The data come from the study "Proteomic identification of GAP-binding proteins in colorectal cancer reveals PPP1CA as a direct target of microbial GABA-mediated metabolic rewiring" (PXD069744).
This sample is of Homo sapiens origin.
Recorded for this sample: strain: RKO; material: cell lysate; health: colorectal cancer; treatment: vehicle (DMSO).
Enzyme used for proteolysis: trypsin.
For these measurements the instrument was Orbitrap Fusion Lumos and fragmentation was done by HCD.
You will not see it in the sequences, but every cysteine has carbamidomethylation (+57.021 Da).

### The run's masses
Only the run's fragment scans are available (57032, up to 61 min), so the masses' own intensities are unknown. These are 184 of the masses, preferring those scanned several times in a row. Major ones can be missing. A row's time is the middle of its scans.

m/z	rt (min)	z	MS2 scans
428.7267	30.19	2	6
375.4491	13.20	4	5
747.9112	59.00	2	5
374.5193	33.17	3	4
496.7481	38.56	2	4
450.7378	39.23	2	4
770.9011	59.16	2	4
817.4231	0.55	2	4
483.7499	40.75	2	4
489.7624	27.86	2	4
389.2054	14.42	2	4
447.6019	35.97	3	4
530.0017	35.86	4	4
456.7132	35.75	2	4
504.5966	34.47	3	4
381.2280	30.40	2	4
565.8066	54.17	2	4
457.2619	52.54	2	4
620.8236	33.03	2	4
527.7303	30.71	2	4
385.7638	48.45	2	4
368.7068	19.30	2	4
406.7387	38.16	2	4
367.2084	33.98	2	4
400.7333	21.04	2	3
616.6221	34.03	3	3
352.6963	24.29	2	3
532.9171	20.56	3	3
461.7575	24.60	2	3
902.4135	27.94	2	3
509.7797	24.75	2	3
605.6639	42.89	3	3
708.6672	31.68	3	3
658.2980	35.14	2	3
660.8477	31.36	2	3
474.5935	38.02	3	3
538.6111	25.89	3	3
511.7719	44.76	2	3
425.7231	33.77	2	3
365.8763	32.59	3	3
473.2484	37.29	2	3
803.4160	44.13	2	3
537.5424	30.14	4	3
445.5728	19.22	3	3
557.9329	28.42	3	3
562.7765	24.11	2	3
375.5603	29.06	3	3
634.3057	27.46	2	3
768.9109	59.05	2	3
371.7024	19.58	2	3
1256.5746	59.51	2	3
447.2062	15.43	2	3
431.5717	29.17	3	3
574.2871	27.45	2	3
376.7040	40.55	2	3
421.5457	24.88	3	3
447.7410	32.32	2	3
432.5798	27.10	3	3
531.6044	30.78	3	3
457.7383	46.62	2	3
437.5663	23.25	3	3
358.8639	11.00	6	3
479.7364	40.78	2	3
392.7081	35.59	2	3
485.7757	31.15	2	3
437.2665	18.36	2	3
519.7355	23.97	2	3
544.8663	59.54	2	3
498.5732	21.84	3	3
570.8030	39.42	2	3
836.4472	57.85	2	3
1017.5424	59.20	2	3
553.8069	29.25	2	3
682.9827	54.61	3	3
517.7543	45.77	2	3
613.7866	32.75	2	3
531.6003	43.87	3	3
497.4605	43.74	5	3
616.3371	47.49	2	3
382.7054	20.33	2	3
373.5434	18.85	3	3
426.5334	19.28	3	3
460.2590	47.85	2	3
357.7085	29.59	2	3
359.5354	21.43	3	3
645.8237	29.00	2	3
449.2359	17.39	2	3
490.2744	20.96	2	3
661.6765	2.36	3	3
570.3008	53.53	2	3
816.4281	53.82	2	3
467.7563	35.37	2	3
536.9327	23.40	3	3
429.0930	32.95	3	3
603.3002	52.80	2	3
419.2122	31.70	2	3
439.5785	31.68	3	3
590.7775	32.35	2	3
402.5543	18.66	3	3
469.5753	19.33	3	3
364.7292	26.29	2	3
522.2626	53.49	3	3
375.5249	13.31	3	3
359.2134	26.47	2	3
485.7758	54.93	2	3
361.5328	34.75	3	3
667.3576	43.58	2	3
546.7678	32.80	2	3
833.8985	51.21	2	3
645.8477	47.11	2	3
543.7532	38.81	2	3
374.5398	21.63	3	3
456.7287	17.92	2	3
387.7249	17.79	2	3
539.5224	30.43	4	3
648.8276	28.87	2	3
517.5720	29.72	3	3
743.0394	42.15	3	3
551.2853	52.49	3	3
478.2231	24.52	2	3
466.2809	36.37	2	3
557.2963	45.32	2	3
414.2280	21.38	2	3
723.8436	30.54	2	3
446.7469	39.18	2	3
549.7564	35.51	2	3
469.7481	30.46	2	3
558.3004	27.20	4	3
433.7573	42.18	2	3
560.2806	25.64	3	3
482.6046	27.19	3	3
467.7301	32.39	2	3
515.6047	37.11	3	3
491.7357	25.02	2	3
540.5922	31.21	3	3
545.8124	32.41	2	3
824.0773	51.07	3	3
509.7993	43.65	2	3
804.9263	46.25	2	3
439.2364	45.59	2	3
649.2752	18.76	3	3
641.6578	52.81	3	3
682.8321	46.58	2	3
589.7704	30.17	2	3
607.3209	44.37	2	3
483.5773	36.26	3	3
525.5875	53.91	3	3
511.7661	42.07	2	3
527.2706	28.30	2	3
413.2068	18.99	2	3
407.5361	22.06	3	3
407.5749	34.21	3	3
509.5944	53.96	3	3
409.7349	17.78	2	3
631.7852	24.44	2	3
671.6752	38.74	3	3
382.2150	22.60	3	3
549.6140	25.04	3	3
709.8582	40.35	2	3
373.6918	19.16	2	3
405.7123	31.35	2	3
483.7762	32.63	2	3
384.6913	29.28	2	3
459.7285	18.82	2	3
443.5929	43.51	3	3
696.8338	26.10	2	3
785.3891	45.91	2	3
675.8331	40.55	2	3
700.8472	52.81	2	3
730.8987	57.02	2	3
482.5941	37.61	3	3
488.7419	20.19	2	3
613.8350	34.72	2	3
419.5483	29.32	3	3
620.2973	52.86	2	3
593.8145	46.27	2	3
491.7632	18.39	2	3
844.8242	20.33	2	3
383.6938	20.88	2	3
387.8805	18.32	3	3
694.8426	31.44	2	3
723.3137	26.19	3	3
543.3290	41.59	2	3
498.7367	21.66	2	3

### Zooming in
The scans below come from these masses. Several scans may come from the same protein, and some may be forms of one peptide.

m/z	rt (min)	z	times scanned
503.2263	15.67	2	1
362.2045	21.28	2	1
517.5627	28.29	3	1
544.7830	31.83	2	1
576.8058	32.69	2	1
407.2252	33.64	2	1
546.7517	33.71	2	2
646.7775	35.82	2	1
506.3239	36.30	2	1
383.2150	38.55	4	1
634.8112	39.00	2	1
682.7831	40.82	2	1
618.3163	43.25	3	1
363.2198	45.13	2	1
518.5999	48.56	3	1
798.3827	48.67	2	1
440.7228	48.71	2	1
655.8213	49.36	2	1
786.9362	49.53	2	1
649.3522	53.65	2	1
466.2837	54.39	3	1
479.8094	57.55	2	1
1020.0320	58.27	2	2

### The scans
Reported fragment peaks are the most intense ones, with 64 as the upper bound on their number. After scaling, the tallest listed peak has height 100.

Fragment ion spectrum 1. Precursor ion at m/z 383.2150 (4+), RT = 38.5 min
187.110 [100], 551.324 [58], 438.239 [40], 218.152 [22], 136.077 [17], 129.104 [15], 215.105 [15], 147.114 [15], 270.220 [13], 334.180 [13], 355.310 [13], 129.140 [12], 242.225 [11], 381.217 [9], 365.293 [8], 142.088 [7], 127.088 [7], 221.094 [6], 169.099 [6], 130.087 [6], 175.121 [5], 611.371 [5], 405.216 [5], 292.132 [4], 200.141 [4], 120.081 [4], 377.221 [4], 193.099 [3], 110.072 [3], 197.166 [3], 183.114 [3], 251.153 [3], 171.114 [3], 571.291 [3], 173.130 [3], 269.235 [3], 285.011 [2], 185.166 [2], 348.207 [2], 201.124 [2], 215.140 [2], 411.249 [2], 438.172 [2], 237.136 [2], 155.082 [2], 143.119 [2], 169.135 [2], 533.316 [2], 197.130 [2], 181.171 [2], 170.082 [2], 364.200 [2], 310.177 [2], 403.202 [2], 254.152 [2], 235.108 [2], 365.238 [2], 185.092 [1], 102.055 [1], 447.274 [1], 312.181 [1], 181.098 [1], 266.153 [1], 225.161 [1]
Fragment assignments: no ion series assigned
ID: unknown

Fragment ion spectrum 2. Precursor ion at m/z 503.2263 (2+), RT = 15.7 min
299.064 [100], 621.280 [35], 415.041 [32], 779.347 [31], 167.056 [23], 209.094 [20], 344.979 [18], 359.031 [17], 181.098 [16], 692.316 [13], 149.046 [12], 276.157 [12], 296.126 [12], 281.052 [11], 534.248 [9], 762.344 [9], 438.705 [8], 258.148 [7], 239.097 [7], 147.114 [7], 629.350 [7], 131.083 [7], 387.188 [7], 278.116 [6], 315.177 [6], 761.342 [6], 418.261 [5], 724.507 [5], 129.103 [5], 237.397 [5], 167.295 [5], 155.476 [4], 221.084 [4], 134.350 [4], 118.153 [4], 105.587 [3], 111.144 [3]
Fragment assignments: 129.10 -> y1-H2O, 147.11 -> y1, 209.09 -> b2-H2O, 258.15 -> y2-H2O, 276.16 -> y2, 296.13 -> b3-H2O, 387.19 -> y3-H2O, 438.71 -> y8++, 534.25 -> y4, 621.28 -> y5, 692.32 -> y6, 761.34 -> y7-H2O, 779.35 -> y7
ID: EPSASEEEK
Reliability: 0.99
Alternatives: none in contention

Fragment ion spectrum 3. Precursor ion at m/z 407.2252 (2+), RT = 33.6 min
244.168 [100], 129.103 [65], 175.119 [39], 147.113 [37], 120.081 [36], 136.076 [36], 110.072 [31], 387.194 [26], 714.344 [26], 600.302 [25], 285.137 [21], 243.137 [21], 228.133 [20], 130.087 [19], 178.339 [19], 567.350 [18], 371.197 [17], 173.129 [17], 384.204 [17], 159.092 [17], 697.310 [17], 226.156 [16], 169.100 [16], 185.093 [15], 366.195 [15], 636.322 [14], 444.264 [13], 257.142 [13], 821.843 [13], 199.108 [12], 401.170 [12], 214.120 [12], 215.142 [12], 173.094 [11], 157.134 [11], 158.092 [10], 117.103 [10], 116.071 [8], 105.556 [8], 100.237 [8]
Fragment assignments: no ion series assigned
ID: none found

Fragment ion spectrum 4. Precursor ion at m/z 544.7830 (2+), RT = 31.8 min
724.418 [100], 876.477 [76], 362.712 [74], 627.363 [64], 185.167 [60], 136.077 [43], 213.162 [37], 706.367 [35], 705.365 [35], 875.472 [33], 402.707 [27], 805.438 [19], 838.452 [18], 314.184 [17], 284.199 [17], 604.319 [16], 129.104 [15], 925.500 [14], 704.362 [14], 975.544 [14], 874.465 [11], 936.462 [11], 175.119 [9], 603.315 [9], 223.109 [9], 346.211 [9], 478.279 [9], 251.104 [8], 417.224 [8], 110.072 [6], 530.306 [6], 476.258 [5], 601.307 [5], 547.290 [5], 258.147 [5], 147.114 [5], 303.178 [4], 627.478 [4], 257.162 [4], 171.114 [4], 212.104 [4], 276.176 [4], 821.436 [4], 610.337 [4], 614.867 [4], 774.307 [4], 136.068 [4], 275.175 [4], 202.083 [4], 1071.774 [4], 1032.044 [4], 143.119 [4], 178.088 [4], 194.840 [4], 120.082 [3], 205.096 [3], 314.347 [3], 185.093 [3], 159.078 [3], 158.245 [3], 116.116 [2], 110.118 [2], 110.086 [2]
Fragment assignments: 136.08 -> immonium Y, 175.12 -> y1, 202.08 -> int. SN, 212.10 -> int. NP, 223.11 -> a2, 251.10 -> b2, 303.18 -> y3, 314.18 -> y6++, 362.71 -> y7++, 417.22 -> y4, 530.31 -> y5, 610.34 -> y6-NH3, 627.36 -> y6, 724.42 -> y7, 821.44 -> y8-NH3, 838.45 -> y8, 925.50 -> y9
ID: YSNPPLNGAR
Reliability: 0.99
Alternatives: none in contention

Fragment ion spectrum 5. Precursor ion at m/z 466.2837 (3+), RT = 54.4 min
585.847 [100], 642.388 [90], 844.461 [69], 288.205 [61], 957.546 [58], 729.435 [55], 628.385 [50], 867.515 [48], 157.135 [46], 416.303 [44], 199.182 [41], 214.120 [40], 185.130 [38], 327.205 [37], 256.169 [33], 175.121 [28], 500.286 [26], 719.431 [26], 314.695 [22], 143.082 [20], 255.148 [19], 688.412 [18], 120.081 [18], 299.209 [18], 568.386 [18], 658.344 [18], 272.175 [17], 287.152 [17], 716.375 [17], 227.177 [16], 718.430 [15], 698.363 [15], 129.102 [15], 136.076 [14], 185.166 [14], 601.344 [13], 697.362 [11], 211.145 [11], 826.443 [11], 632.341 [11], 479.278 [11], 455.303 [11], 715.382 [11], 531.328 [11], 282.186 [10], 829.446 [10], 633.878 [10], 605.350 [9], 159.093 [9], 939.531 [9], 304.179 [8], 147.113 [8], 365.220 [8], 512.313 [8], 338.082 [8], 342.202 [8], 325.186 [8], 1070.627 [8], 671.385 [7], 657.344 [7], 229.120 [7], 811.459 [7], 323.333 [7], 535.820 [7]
Fragment assignments: 129.10 -> y1-H2O, 147.11 -> y1, 157.14 -> a2, 185.13 -> b2, 214.12 -> int. AAA, 256.17 -> b3, 299.21 -> a4, 314.70 -> y5++, 327.21 -> b4, 365.22 -> y6++, 416.30 -> y3, 479.28 -> y8++, 531.33 -> y4, 535.82 -> y9++, 628.39 -> y5, 642.39 -> y12++, 729.44 -> y6, 826.44 -> y7-H2O, 844.46 -> y7, 939.53 -> y8-H2O, 957.55 -> y8, 1070.63 -> y9
ID: IAAAILN[Deamidated]TPDLRK
Reliability: 0.99
Alternatives: none in contention

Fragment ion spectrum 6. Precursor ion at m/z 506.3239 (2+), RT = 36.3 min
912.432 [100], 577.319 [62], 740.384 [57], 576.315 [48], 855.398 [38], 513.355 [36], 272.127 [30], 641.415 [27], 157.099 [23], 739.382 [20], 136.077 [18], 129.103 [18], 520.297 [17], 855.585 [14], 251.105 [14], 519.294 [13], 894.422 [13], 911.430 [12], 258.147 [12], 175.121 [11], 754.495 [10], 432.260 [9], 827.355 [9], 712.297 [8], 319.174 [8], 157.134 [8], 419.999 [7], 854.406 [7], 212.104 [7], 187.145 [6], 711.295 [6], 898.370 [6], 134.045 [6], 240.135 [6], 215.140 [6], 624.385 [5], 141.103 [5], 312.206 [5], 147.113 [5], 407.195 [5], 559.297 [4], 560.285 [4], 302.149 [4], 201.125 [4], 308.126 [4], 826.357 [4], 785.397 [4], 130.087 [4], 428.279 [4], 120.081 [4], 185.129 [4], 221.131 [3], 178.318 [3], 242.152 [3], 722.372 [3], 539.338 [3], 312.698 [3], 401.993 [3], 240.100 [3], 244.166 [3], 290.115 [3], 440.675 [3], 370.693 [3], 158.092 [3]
Fragment assignments: 129.10 -> a2, 130.09 -> y1-NH3, 147.11 -> y1, 157.10 -> b2, 240.14 -> b3-H2O, 244.17 -> y2, 258.15 -> b3, 312.70 -> y5-NH3++, 428.28 -> y7++, 513.36 -> y4, 624.39 -> y5-NH3, 641.42 -> y5, 754.50 -> y6
ID: VGTLQRLPK
Reliability: 0.90
Alternatives: GVTIQPLKR [0.10]
Another sequence also explains some of the peaks.

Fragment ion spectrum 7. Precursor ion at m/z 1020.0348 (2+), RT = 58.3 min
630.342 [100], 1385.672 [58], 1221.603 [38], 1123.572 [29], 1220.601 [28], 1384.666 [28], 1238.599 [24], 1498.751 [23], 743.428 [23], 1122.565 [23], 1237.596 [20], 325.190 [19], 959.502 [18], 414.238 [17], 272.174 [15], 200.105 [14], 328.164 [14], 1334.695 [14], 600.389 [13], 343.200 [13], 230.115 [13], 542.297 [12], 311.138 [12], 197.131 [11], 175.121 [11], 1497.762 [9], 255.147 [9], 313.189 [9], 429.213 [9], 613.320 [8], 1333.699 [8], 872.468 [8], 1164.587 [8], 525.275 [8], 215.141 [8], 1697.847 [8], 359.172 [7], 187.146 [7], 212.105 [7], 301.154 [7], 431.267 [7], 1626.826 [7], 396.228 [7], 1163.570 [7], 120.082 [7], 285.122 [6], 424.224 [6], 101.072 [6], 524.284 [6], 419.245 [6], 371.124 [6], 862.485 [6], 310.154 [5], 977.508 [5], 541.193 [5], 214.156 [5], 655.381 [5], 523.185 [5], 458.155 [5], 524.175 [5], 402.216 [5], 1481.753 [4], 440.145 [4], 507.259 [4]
Fragment assignments: 101.07 -> immonium Q, 120.08 -> immonium F, 187.15 -> a2, 197.13 -> b2-H2O, 200.11 -> int. AGA, 215.14 -> b2, 325.19 -> b3-H2O, 343.20 -> b3, 525.28 -> y10-NH3++, 1123.57 -> y11, 1220.60 -> y12-H2O, 1221.60 -> y12-H2O M+1, 1238.60 -> y12, 1385.67 -> y13
ID: ITQLTPFN[Deamidated]GYAGAKAQTEK
Reliability: 0.65
Alternatives: none in contention

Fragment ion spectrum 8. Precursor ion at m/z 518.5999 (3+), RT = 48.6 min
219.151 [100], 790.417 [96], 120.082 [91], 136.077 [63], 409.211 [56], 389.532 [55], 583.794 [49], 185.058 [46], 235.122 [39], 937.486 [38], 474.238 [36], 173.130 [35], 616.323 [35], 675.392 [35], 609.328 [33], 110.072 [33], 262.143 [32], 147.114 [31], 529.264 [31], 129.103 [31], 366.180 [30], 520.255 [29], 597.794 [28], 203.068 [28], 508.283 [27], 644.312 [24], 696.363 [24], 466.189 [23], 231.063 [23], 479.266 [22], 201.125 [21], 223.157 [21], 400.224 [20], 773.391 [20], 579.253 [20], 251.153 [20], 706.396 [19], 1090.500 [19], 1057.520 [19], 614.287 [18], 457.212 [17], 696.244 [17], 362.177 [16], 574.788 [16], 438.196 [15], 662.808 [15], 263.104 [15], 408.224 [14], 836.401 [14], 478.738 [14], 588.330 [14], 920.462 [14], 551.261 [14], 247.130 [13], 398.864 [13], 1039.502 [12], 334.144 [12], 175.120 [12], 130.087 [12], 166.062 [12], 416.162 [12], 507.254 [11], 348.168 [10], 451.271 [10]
Fragment assignments: 110.07 -> immonium H, 223.16 -> a2, 247.13 -> y2, 251.15 -> b2, 348.17 -> b3-H2O, 366.18 -> b3, 451.27 -> a4, 478.74 -> b8++, 479.27 -> b4, 520.26 -> b9-H2O++, 529.26 -> b9++, 588.33 -> a5, 597.79 -> b10++, 616.32 -> b5, 920.46 -> y8-H2O, 1039.50 -> b9-H2O, 1057.52 -> b9
ID: HIDIHPENTHILD
Reliability: 0.99
Alternatives: none in contention

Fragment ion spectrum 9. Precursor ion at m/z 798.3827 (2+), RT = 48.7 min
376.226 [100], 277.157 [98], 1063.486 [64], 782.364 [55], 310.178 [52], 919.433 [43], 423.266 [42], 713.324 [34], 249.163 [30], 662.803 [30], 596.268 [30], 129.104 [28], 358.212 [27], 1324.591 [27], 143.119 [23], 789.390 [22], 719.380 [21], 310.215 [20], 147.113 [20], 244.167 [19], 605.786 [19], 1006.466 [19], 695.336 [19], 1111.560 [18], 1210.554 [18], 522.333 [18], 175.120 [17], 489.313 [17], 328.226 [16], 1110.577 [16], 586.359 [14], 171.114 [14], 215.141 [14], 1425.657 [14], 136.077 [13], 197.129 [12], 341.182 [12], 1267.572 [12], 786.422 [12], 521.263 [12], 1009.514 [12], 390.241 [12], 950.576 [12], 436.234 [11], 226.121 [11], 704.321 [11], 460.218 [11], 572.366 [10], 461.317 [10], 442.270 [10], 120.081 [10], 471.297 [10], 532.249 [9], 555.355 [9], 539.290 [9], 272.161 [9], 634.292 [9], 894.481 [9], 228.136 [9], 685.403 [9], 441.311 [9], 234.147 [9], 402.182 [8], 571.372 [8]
Fragment assignments: 120.08 -> immonium F, 143.12 -> a2, 171.11 -> b2, 175.12 -> y1, 244.17 -> a3, 272.16 -> b3, 436.23 -> y4, 460.22 -> y8++, 532.25 -> y10++, 596.27 -> y5, 605.79 -> y11++, 634.29 -> y12++, 662.80 -> y13++, 695.34 -> y6, 704.32 -> y14-H2O++, 713.32 -> y14++, 782.36 -> y7, 789.39 -> precursor-H2O++, 919.43 -> y8, 1006.47 -> y9, 1063.49 -> y10, 1210.55 -> y11, 1267.57 -> y12, 1324.59 -> y13, 1425.66 -> y14
ID: GLTGGFGSHSVCGGFR
Reliability: 0.99
Alternatives: none in contention

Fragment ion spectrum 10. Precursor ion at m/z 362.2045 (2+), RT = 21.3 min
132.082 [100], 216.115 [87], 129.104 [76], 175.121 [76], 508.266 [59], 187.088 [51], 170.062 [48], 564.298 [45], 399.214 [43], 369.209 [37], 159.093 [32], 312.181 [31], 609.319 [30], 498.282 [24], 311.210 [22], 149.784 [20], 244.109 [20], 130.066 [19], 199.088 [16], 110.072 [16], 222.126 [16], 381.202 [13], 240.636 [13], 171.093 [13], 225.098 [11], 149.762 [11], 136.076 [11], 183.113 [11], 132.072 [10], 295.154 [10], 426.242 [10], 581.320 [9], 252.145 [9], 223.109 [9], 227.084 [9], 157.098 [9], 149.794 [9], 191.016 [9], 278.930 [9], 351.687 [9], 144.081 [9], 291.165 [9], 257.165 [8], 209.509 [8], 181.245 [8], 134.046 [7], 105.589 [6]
Fragment assignments: no ion series assigned
ID: unidentified

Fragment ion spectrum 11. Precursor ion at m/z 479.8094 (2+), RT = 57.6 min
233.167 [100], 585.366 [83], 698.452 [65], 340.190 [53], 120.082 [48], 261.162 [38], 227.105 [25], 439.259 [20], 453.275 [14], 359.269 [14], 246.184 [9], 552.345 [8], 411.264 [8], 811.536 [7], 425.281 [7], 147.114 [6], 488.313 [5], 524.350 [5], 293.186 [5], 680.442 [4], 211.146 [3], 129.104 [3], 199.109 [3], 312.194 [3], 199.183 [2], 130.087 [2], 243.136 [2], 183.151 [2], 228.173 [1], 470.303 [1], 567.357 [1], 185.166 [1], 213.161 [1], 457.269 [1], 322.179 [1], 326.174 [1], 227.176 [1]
Fragment assignments: 120.08 -> immonium F, 129.10 -> y1-H2O, 130.09 -> y1-NH3, 147.11 -> y1, 183.15 -> int. IP-CO, 185.17 -> int. IV-CO, 199.11 -> int. PQ[Deamidated]-CO, 199.18 -> int. II-CO, 211.15 -> int. IP, 213.16 -> int. IV, 227.11 -> int. PQ[Deamidated], 227.18 -> int. II, 228.17 -> y2-H2O, 233.17 -> a2, 243.14 -> int. Q[Deamidated]I, 246.18 -> y2, 261.16 -> b2, 293.19 -> y5++, 340.19 -> int. IPQ[Deamidated], 359.27 -> y3, 439.26 -> int. PQ[Deamidated]IV, 453.28 -> int. IIPQ[Deamidated], 470.30 -> y4-H2O, 488.31 -> y4, 585.37 -> y5, 698.45 -> y6, 811.54 -> y7
ID: FIIPQ[Deamidated]IVK
Reliability: 0.99
Alternatives: none in contention

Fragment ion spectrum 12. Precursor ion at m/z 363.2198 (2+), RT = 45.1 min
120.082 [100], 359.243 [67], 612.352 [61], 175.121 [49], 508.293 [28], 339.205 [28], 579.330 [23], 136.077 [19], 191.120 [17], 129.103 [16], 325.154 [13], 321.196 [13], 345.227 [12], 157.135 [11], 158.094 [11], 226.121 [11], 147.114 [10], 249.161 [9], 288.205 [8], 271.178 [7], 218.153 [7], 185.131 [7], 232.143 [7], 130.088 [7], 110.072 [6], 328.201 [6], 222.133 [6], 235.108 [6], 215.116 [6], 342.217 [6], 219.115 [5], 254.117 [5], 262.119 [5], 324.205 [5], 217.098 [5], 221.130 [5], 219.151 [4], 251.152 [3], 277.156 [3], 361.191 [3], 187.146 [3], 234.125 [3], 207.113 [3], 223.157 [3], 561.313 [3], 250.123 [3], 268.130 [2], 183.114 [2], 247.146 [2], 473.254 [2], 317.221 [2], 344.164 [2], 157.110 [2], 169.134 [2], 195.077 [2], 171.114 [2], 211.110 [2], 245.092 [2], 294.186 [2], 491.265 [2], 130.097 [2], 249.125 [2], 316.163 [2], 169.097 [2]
Fragment assignments: 110.07 -> immonium H, 129.10 -> y1-H2O, 130.09 -> y1-NH3, 147.11 -> y1, 171.11 -> b2, 218.15 -> y2, 317.22 -> y3, 508.29 -> b5, 579.33 -> b6, 612.35 -> y6
ID: IGHTVAK
Reliability: 0.90
Alternatives: none in contention

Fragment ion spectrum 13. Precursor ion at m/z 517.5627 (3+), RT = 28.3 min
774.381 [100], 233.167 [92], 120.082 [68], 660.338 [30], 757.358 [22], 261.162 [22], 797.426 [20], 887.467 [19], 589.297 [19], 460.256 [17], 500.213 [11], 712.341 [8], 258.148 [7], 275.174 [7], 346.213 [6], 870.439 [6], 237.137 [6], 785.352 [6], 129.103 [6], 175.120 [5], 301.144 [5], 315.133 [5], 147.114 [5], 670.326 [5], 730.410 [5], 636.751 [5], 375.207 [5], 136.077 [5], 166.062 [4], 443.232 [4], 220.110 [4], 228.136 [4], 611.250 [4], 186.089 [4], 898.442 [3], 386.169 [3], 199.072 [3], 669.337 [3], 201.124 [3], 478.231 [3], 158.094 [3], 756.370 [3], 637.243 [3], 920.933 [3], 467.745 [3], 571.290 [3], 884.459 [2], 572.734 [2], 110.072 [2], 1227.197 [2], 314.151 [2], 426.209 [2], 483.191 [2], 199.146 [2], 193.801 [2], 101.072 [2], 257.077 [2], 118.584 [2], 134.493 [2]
Fragment assignments: no ion series assigned
ID: unknown

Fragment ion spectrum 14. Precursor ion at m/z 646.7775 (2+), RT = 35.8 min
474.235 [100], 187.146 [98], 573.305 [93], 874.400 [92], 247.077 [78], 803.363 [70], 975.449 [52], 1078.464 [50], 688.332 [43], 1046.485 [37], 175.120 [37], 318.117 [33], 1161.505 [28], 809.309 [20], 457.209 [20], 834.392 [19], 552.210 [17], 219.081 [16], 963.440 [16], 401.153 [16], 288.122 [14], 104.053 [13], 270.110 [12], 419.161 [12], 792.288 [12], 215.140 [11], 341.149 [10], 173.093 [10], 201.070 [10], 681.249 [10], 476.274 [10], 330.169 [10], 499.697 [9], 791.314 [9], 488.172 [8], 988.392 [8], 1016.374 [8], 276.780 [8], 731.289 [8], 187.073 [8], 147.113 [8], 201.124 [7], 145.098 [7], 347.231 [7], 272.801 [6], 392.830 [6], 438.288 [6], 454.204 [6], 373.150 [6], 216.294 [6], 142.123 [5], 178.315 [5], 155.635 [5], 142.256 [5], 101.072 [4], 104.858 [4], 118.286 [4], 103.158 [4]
Fragment assignments: 104.05 -> immonium M, 145.10 -> int. AT-CO, 173.09 -> int. AT, 175.12 -> y1, 187.07 -> int. DA, 219.08 -> a2, 247.08 -> b2, 270.11 -> int. DAT-H2O, 288.12 -> int. DAT, 318.12 -> b3, 401.15 -> b4-H2O, 419.16 -> b4, 457.21 -> y4-NH3, 474.24 -> y4, 573.31 -> y5, 688.33 -> y6, 803.36 -> y7, 874.40 -> y8, 975.45 -> y9, 1046.49 -> y10, 1161.51 -> y11
ID: MDATAN[Deamidated]DVPSDR
Reliability: 0.99
Alternatives: none in contention

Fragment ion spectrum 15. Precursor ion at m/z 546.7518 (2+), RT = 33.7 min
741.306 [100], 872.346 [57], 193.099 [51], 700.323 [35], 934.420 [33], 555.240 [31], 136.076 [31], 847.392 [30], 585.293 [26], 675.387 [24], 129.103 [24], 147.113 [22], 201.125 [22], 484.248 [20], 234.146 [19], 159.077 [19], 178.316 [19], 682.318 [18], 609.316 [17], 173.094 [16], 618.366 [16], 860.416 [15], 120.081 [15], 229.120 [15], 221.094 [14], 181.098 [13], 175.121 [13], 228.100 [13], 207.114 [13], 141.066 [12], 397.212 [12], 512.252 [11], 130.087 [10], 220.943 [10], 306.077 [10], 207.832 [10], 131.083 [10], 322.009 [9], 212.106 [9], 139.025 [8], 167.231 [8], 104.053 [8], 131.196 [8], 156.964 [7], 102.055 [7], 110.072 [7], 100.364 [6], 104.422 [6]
Fragment assignments: 120.08 -> immonium F, 129.10 -> y1-H2O, 130.09 -> y1-NH3, 131.08 -> a2, 136.08 -> immonium Y, 141.07 -> b2-H2O, 147.11 -> y1, 159.08 -> b2, 228.10 -> b3-H2O, 234.15 -> y2, 397.21 -> y3, 484.25 -> y4, 585.29 -> y5, 682.32 -> y6-H2O, 700.32 -> y6, 847.39 -> y7, 934.42 -> y8
ID: GTSFDTSYSK
Reliability: 0.99
Alternatives: none in contention

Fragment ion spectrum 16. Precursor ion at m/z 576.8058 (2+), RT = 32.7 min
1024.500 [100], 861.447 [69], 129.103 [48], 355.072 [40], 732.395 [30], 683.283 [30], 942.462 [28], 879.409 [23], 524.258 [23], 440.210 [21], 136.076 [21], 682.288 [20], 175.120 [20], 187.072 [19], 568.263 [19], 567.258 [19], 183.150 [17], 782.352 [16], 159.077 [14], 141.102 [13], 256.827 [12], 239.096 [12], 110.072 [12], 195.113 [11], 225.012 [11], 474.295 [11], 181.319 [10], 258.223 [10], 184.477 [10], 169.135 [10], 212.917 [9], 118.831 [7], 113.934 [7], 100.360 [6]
Fragment assignments: 136.08 -> immonium Y, 175.12 -> y1, 474.30 -> y4, 732.40 -> y6, 861.45 -> y7, 1024.50 -> y8
ID: KYEEEVSLR
Reliability: 0.90
Alternatives: none in contention

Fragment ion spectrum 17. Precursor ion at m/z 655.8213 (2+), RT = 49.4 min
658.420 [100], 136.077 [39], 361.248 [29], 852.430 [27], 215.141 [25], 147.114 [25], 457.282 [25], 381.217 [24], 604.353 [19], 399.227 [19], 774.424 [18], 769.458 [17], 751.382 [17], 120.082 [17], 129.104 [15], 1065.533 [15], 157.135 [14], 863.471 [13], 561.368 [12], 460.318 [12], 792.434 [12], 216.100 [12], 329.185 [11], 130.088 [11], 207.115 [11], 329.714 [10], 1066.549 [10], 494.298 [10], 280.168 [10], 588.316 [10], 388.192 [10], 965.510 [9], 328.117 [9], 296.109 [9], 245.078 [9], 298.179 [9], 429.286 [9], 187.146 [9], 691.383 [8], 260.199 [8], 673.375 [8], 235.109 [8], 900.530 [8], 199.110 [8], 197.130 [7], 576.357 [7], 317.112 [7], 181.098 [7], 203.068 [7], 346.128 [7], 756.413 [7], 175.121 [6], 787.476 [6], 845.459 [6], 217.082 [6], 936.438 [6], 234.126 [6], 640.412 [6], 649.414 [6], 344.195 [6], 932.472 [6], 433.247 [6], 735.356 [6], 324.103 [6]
Fragment assignments: 136.08 -> immonium Y, 175.12 -> y1, 217.08 -> a2, 245.08 -> b2, 328.12 -> b3-H2O, 346.13 -> b3, 588.32 -> y5, 751.38 -> y6, 852.43 -> y7, 965.51 -> y8
ID: DETLTYAQVDR
Reliability: 0.99
Alternatives: none in contention
Probably co-isolated: KSQIFSTASDNQPTVTIK, 3+, precursor 655.69. Ions: 147.11 -> y1, 260.20 -> y2, 344.20 -> b3, 361.25 -> y3, 457.28 -> b4, 460.32 -> y4, 561.37 -> y5, 604.35 -> b5, 658.42 -> y6, 691.38 -> b6, 792.43 -> b7, 863.47 -> b8, 900.53 -> y8, 1065.53 -> b10

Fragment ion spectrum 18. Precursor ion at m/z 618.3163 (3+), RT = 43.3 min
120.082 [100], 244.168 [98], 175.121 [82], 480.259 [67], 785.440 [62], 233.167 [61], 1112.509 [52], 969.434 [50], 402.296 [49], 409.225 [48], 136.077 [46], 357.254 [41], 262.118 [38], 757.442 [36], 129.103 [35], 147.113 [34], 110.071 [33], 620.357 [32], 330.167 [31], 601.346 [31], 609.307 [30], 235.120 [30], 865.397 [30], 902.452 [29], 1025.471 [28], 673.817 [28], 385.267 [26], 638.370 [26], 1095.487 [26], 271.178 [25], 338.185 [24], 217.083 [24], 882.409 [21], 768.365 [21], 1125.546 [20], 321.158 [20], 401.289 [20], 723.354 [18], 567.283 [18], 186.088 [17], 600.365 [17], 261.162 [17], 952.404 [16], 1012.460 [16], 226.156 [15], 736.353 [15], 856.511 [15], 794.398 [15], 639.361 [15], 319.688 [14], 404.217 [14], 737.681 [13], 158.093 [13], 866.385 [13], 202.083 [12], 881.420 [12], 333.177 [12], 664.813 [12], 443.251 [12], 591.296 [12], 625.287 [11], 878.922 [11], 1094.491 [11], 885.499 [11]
Fragment assignments: 120.08 -> immonium F, 129.10 -> y1-H2O, 136.08 -> immonium Y, 147.11 -> y1, 319.69 -> b6++, 333.18 -> y3, 404.22 -> y4, 567.28 -> y5, 620.36 -> b6-H2O, 638.37 -> b6, 757.44 -> a7, 768.37 -> y7, 785.44 -> b7, 882.41 -> y8, 952.40 -> y9-NH3, 969.43 -> y9
ID: PSRPVTFVSNSNYAADK
Reliability: 0.99
Alternatives: none in contention

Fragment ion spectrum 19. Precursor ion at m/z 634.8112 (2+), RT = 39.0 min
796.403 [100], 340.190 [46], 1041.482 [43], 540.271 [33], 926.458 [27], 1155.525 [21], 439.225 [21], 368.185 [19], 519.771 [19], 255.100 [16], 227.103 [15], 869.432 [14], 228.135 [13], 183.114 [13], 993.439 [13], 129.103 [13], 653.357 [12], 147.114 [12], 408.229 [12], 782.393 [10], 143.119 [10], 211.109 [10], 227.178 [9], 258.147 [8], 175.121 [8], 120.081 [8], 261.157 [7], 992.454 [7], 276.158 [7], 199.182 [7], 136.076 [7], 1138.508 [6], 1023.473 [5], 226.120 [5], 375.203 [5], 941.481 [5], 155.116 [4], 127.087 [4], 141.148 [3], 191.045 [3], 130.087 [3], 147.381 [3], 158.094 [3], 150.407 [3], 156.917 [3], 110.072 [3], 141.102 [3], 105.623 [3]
Fragment assignments: 129.10 -> y1-H2O, 130.09 -> y1-NH3, 136.08 -> immonium Y, 147.11 -> y1, 211.11 -> b2-NH3, 228.14 -> b2, 258.15 -> y2-H2O, 276.16 -> y2, 439.23 -> y3, 540.27 -> y4, 653.36 -> y5, 782.39 -> y6, 869.43 -> y7, 926.46 -> y8, 1023.47 -> y9-H2O, 1041.48 -> y9, 1138.51 -> y10-NH3, 1155.53 -> y10
ID: LNDGSQ[Deamidated]ITYEK
Reliability: 0.99
Alternatives: none in contention

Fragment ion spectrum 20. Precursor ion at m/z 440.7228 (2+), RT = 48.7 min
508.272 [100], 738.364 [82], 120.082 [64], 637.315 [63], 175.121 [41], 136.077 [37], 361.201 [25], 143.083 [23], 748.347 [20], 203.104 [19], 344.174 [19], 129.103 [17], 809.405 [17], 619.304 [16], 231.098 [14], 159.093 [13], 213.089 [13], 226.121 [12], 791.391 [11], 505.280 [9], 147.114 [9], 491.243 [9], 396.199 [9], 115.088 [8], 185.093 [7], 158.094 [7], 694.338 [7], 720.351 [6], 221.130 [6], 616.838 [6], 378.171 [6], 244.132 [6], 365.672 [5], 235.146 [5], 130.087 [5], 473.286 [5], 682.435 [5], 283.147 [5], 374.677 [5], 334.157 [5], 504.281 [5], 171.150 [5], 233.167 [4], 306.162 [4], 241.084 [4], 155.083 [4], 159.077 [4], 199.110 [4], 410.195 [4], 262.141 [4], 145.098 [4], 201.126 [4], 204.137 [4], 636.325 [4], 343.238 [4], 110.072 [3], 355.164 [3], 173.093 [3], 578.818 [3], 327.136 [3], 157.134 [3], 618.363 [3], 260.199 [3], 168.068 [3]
Fragment assignments: 115.09 -> a2, 120.08 -> immonium F, 143.08 -> b2, 145.10 -> int. AT-CO, 155.08 -> int. AT-H2O, 158.09 -> y1-NH3, 159.09 -> immonium W, 173.09 -> int. AT, 175.12 -> y1, 203.10 -> int. TQ[Deamidated]-CO, 213.09 -> int. TQ[Deamidated]-H2O, 226.12 -> b3-H2O, 231.10 -> int. TQ[Deamidated], 244.13 -> b3, 306.16 -> int. FW-CO, 334.16 -> int. FW, 344.17 -> y2-NH3, 355.16 -> b4-H2O, 361.20 -> y2, 378.17 -> int. TQ[Deamidated]F, 396.20 -> y6-H2O++, 491.24 -> y3-NH3, 508.27 -> y3, 619.30 -> y4-H2O, 637.32 -> y4, 720.35 -> y5-H2O, 738.36 -> y5, 791.39 -> y6-H2O, 809.41 -> y6
ID: AATQ[Deamidated]FWR
Reliability: 0.99
Alternatives: none in contention

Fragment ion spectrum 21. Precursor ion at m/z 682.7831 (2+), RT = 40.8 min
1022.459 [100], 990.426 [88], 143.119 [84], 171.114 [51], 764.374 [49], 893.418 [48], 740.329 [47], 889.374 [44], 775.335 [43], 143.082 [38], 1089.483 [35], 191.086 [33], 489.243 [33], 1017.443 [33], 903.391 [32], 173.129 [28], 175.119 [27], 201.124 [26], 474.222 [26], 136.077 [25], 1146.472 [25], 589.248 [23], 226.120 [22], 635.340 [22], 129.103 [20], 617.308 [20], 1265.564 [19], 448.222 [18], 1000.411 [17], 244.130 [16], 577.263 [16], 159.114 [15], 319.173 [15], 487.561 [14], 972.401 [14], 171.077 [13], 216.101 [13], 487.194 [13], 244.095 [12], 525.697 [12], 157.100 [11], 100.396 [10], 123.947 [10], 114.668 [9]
Fragment assignments: 136.08 -> immonium Y, 175.12 -> y1, 191.09 -> a2, 319.17 -> y3, 448.22 -> y4, 577.26 -> y5, 740.33 -> y6, 903.39 -> y7, 1000.41 -> y8-NH3, 1017.44 -> y8, 1146.47 -> y9
ID: SMENYYQ[Deamidated]ESGR
Reliability: 0.99
Alternatives: none in contention

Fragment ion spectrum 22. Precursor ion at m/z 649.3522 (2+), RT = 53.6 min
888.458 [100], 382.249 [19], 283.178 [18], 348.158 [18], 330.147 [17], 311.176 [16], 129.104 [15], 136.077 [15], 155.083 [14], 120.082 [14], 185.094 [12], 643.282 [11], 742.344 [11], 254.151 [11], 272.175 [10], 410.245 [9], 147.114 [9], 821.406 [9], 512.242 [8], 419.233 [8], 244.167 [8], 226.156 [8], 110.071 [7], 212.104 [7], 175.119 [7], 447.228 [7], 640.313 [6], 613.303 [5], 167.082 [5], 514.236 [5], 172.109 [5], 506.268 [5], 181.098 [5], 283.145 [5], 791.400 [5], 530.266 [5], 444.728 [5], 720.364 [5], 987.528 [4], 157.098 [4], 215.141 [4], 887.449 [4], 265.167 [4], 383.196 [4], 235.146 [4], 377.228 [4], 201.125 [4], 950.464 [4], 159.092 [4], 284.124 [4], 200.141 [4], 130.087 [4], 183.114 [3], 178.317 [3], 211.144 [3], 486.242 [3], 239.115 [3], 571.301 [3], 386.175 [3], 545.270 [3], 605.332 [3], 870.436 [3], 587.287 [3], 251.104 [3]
Fragment assignments: 129.10 -> a2, 130.09 -> y1-NH3, 147.11 -> y1, 157.10 -> b2, 212.10 -> int. GPG, 226.16 -> a3, 254.15 -> b3, 283.18 -> a4, 284.12 -> int. PGE, 311.18 -> b4, 377.23 -> y3, 382.25 -> a5, 383.20 -> int. VPGE, 410.25 -> b5, 444.73 -> y8++, 506.27 -> y4, 512.24 -> int. PGEVE, 571.30 -> y11++, 605.33 -> y5, 643.28 -> int. PGEVEM, 791.40 -> y7, 870.44 -> y8-H2O, 888.46 -> y8, 987.53 -> y9
ID: VGPGVPGEVEMVK
Reliability: 0.99
Alternatives: none in contention

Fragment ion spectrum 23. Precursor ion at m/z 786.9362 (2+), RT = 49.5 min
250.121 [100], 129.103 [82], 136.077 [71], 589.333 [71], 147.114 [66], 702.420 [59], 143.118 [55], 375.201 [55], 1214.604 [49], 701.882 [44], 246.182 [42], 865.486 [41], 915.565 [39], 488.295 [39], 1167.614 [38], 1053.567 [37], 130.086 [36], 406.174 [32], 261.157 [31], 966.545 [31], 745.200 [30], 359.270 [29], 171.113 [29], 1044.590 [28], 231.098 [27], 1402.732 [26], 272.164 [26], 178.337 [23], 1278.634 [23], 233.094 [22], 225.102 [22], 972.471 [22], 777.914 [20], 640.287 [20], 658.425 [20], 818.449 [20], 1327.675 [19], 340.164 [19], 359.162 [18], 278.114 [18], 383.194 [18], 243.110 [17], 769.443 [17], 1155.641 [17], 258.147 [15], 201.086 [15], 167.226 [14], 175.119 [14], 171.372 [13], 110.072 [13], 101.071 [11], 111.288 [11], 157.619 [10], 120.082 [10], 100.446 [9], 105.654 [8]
Fragment assignments: 101.07 -> immonium Q, 129.10 -> y1-H2O, 130.09 -> y1-NH3, 143.12 -> a2, 147.11 -> y1, 171.11 -> b2, 246.18 -> y2, 272.16 -> b3, 359.27 -> y3, 383.19 -> b4-H2O, 640.29 -> b6-H2O, 658.43 -> y6, 701.88 -> y12++, 769.44 -> y7-H2O, 777.91 -> precursor-H2O++, 915.57 -> y8, 972.47 -> b9, 1044.59 -> y9, 1155.64 -> y10-NH3, 1214.60 -> b11, 1327.68 -> b12, 1402.73 -> y12
ID: GITEQQ[Deamidated]KEGLEIVK
Reliability: 0.98
Alternatives: none in contention

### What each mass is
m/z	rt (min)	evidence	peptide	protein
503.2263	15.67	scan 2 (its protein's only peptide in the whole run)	EPSASEEEK	RAD54B (rests on one peptide)
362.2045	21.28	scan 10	unlabelled	-
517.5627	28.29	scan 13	unlabelled	-
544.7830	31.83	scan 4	YSNPPLNGAR	GOT2
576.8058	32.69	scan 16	KYEEEVSLR	KRT86 (or a close relative), a contaminant
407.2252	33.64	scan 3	unlabelled	-
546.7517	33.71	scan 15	GTSFDTSYSK	FKBP10
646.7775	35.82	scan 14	MDATAN[Deamidated]DVPSDR	PDIA4
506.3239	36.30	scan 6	VGTLQRLPK	ECH1
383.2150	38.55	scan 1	unlabelled	-
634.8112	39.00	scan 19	LNDGSQ[Deamidated]ITYEK	AIFM1
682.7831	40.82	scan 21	SMENYYQ[Deamidated]ESGR	RECQL
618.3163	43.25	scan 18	PSRPVTFVSNSNYAADK	GUSB
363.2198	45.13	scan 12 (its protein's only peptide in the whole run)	IGHTVAK	CFAP54 (rests on one peptide)
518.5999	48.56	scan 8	HIDIHPENTHILD	GNPDA1
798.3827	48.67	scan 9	GLTGGFGSHSVCGGFR	KRT86 (or a close relative), a contaminant
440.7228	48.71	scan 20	AATQ[Deamidated]FWR	PDIA4
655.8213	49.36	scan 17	DETLTYAQVDR	SLC27A2
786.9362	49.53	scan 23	GITEQQ[Deamidated]KEGLEIVK	XRCC5
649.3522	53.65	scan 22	VGPGVPGEVEMVK	MAPK3
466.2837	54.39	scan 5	IAAAILN[Deamidated]TPDLRK	GOT2
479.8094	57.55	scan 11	FIIPQ[Deamidated]IVK	LDHB
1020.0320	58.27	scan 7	ITQLTPFN[Deamidated]GYAGAKAQTEK (uncertain)	SLC27A2, if the peptide is right

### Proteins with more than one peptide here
- Scans 4 and 5: 2 peptides of Aspartate aminotransferase, mitochondrial (GOT2, P00505). These scans cover residues 316-338 of its 430 residues.
- Scans 9 and 16: 2 peptides of Keratin, type II cuticular Hb6 (KRT86, O43790), a common contaminant. These scans cover residues 40-55 and 193-201 of its 486 residues. Each could also come from a close relative.
- Scans 14 and 20: 2 peptides of Protein disulfide-isomerase A4 (PDIA4, P13667). These scans cover residues 429-435 and 583-594 of its 645 residues.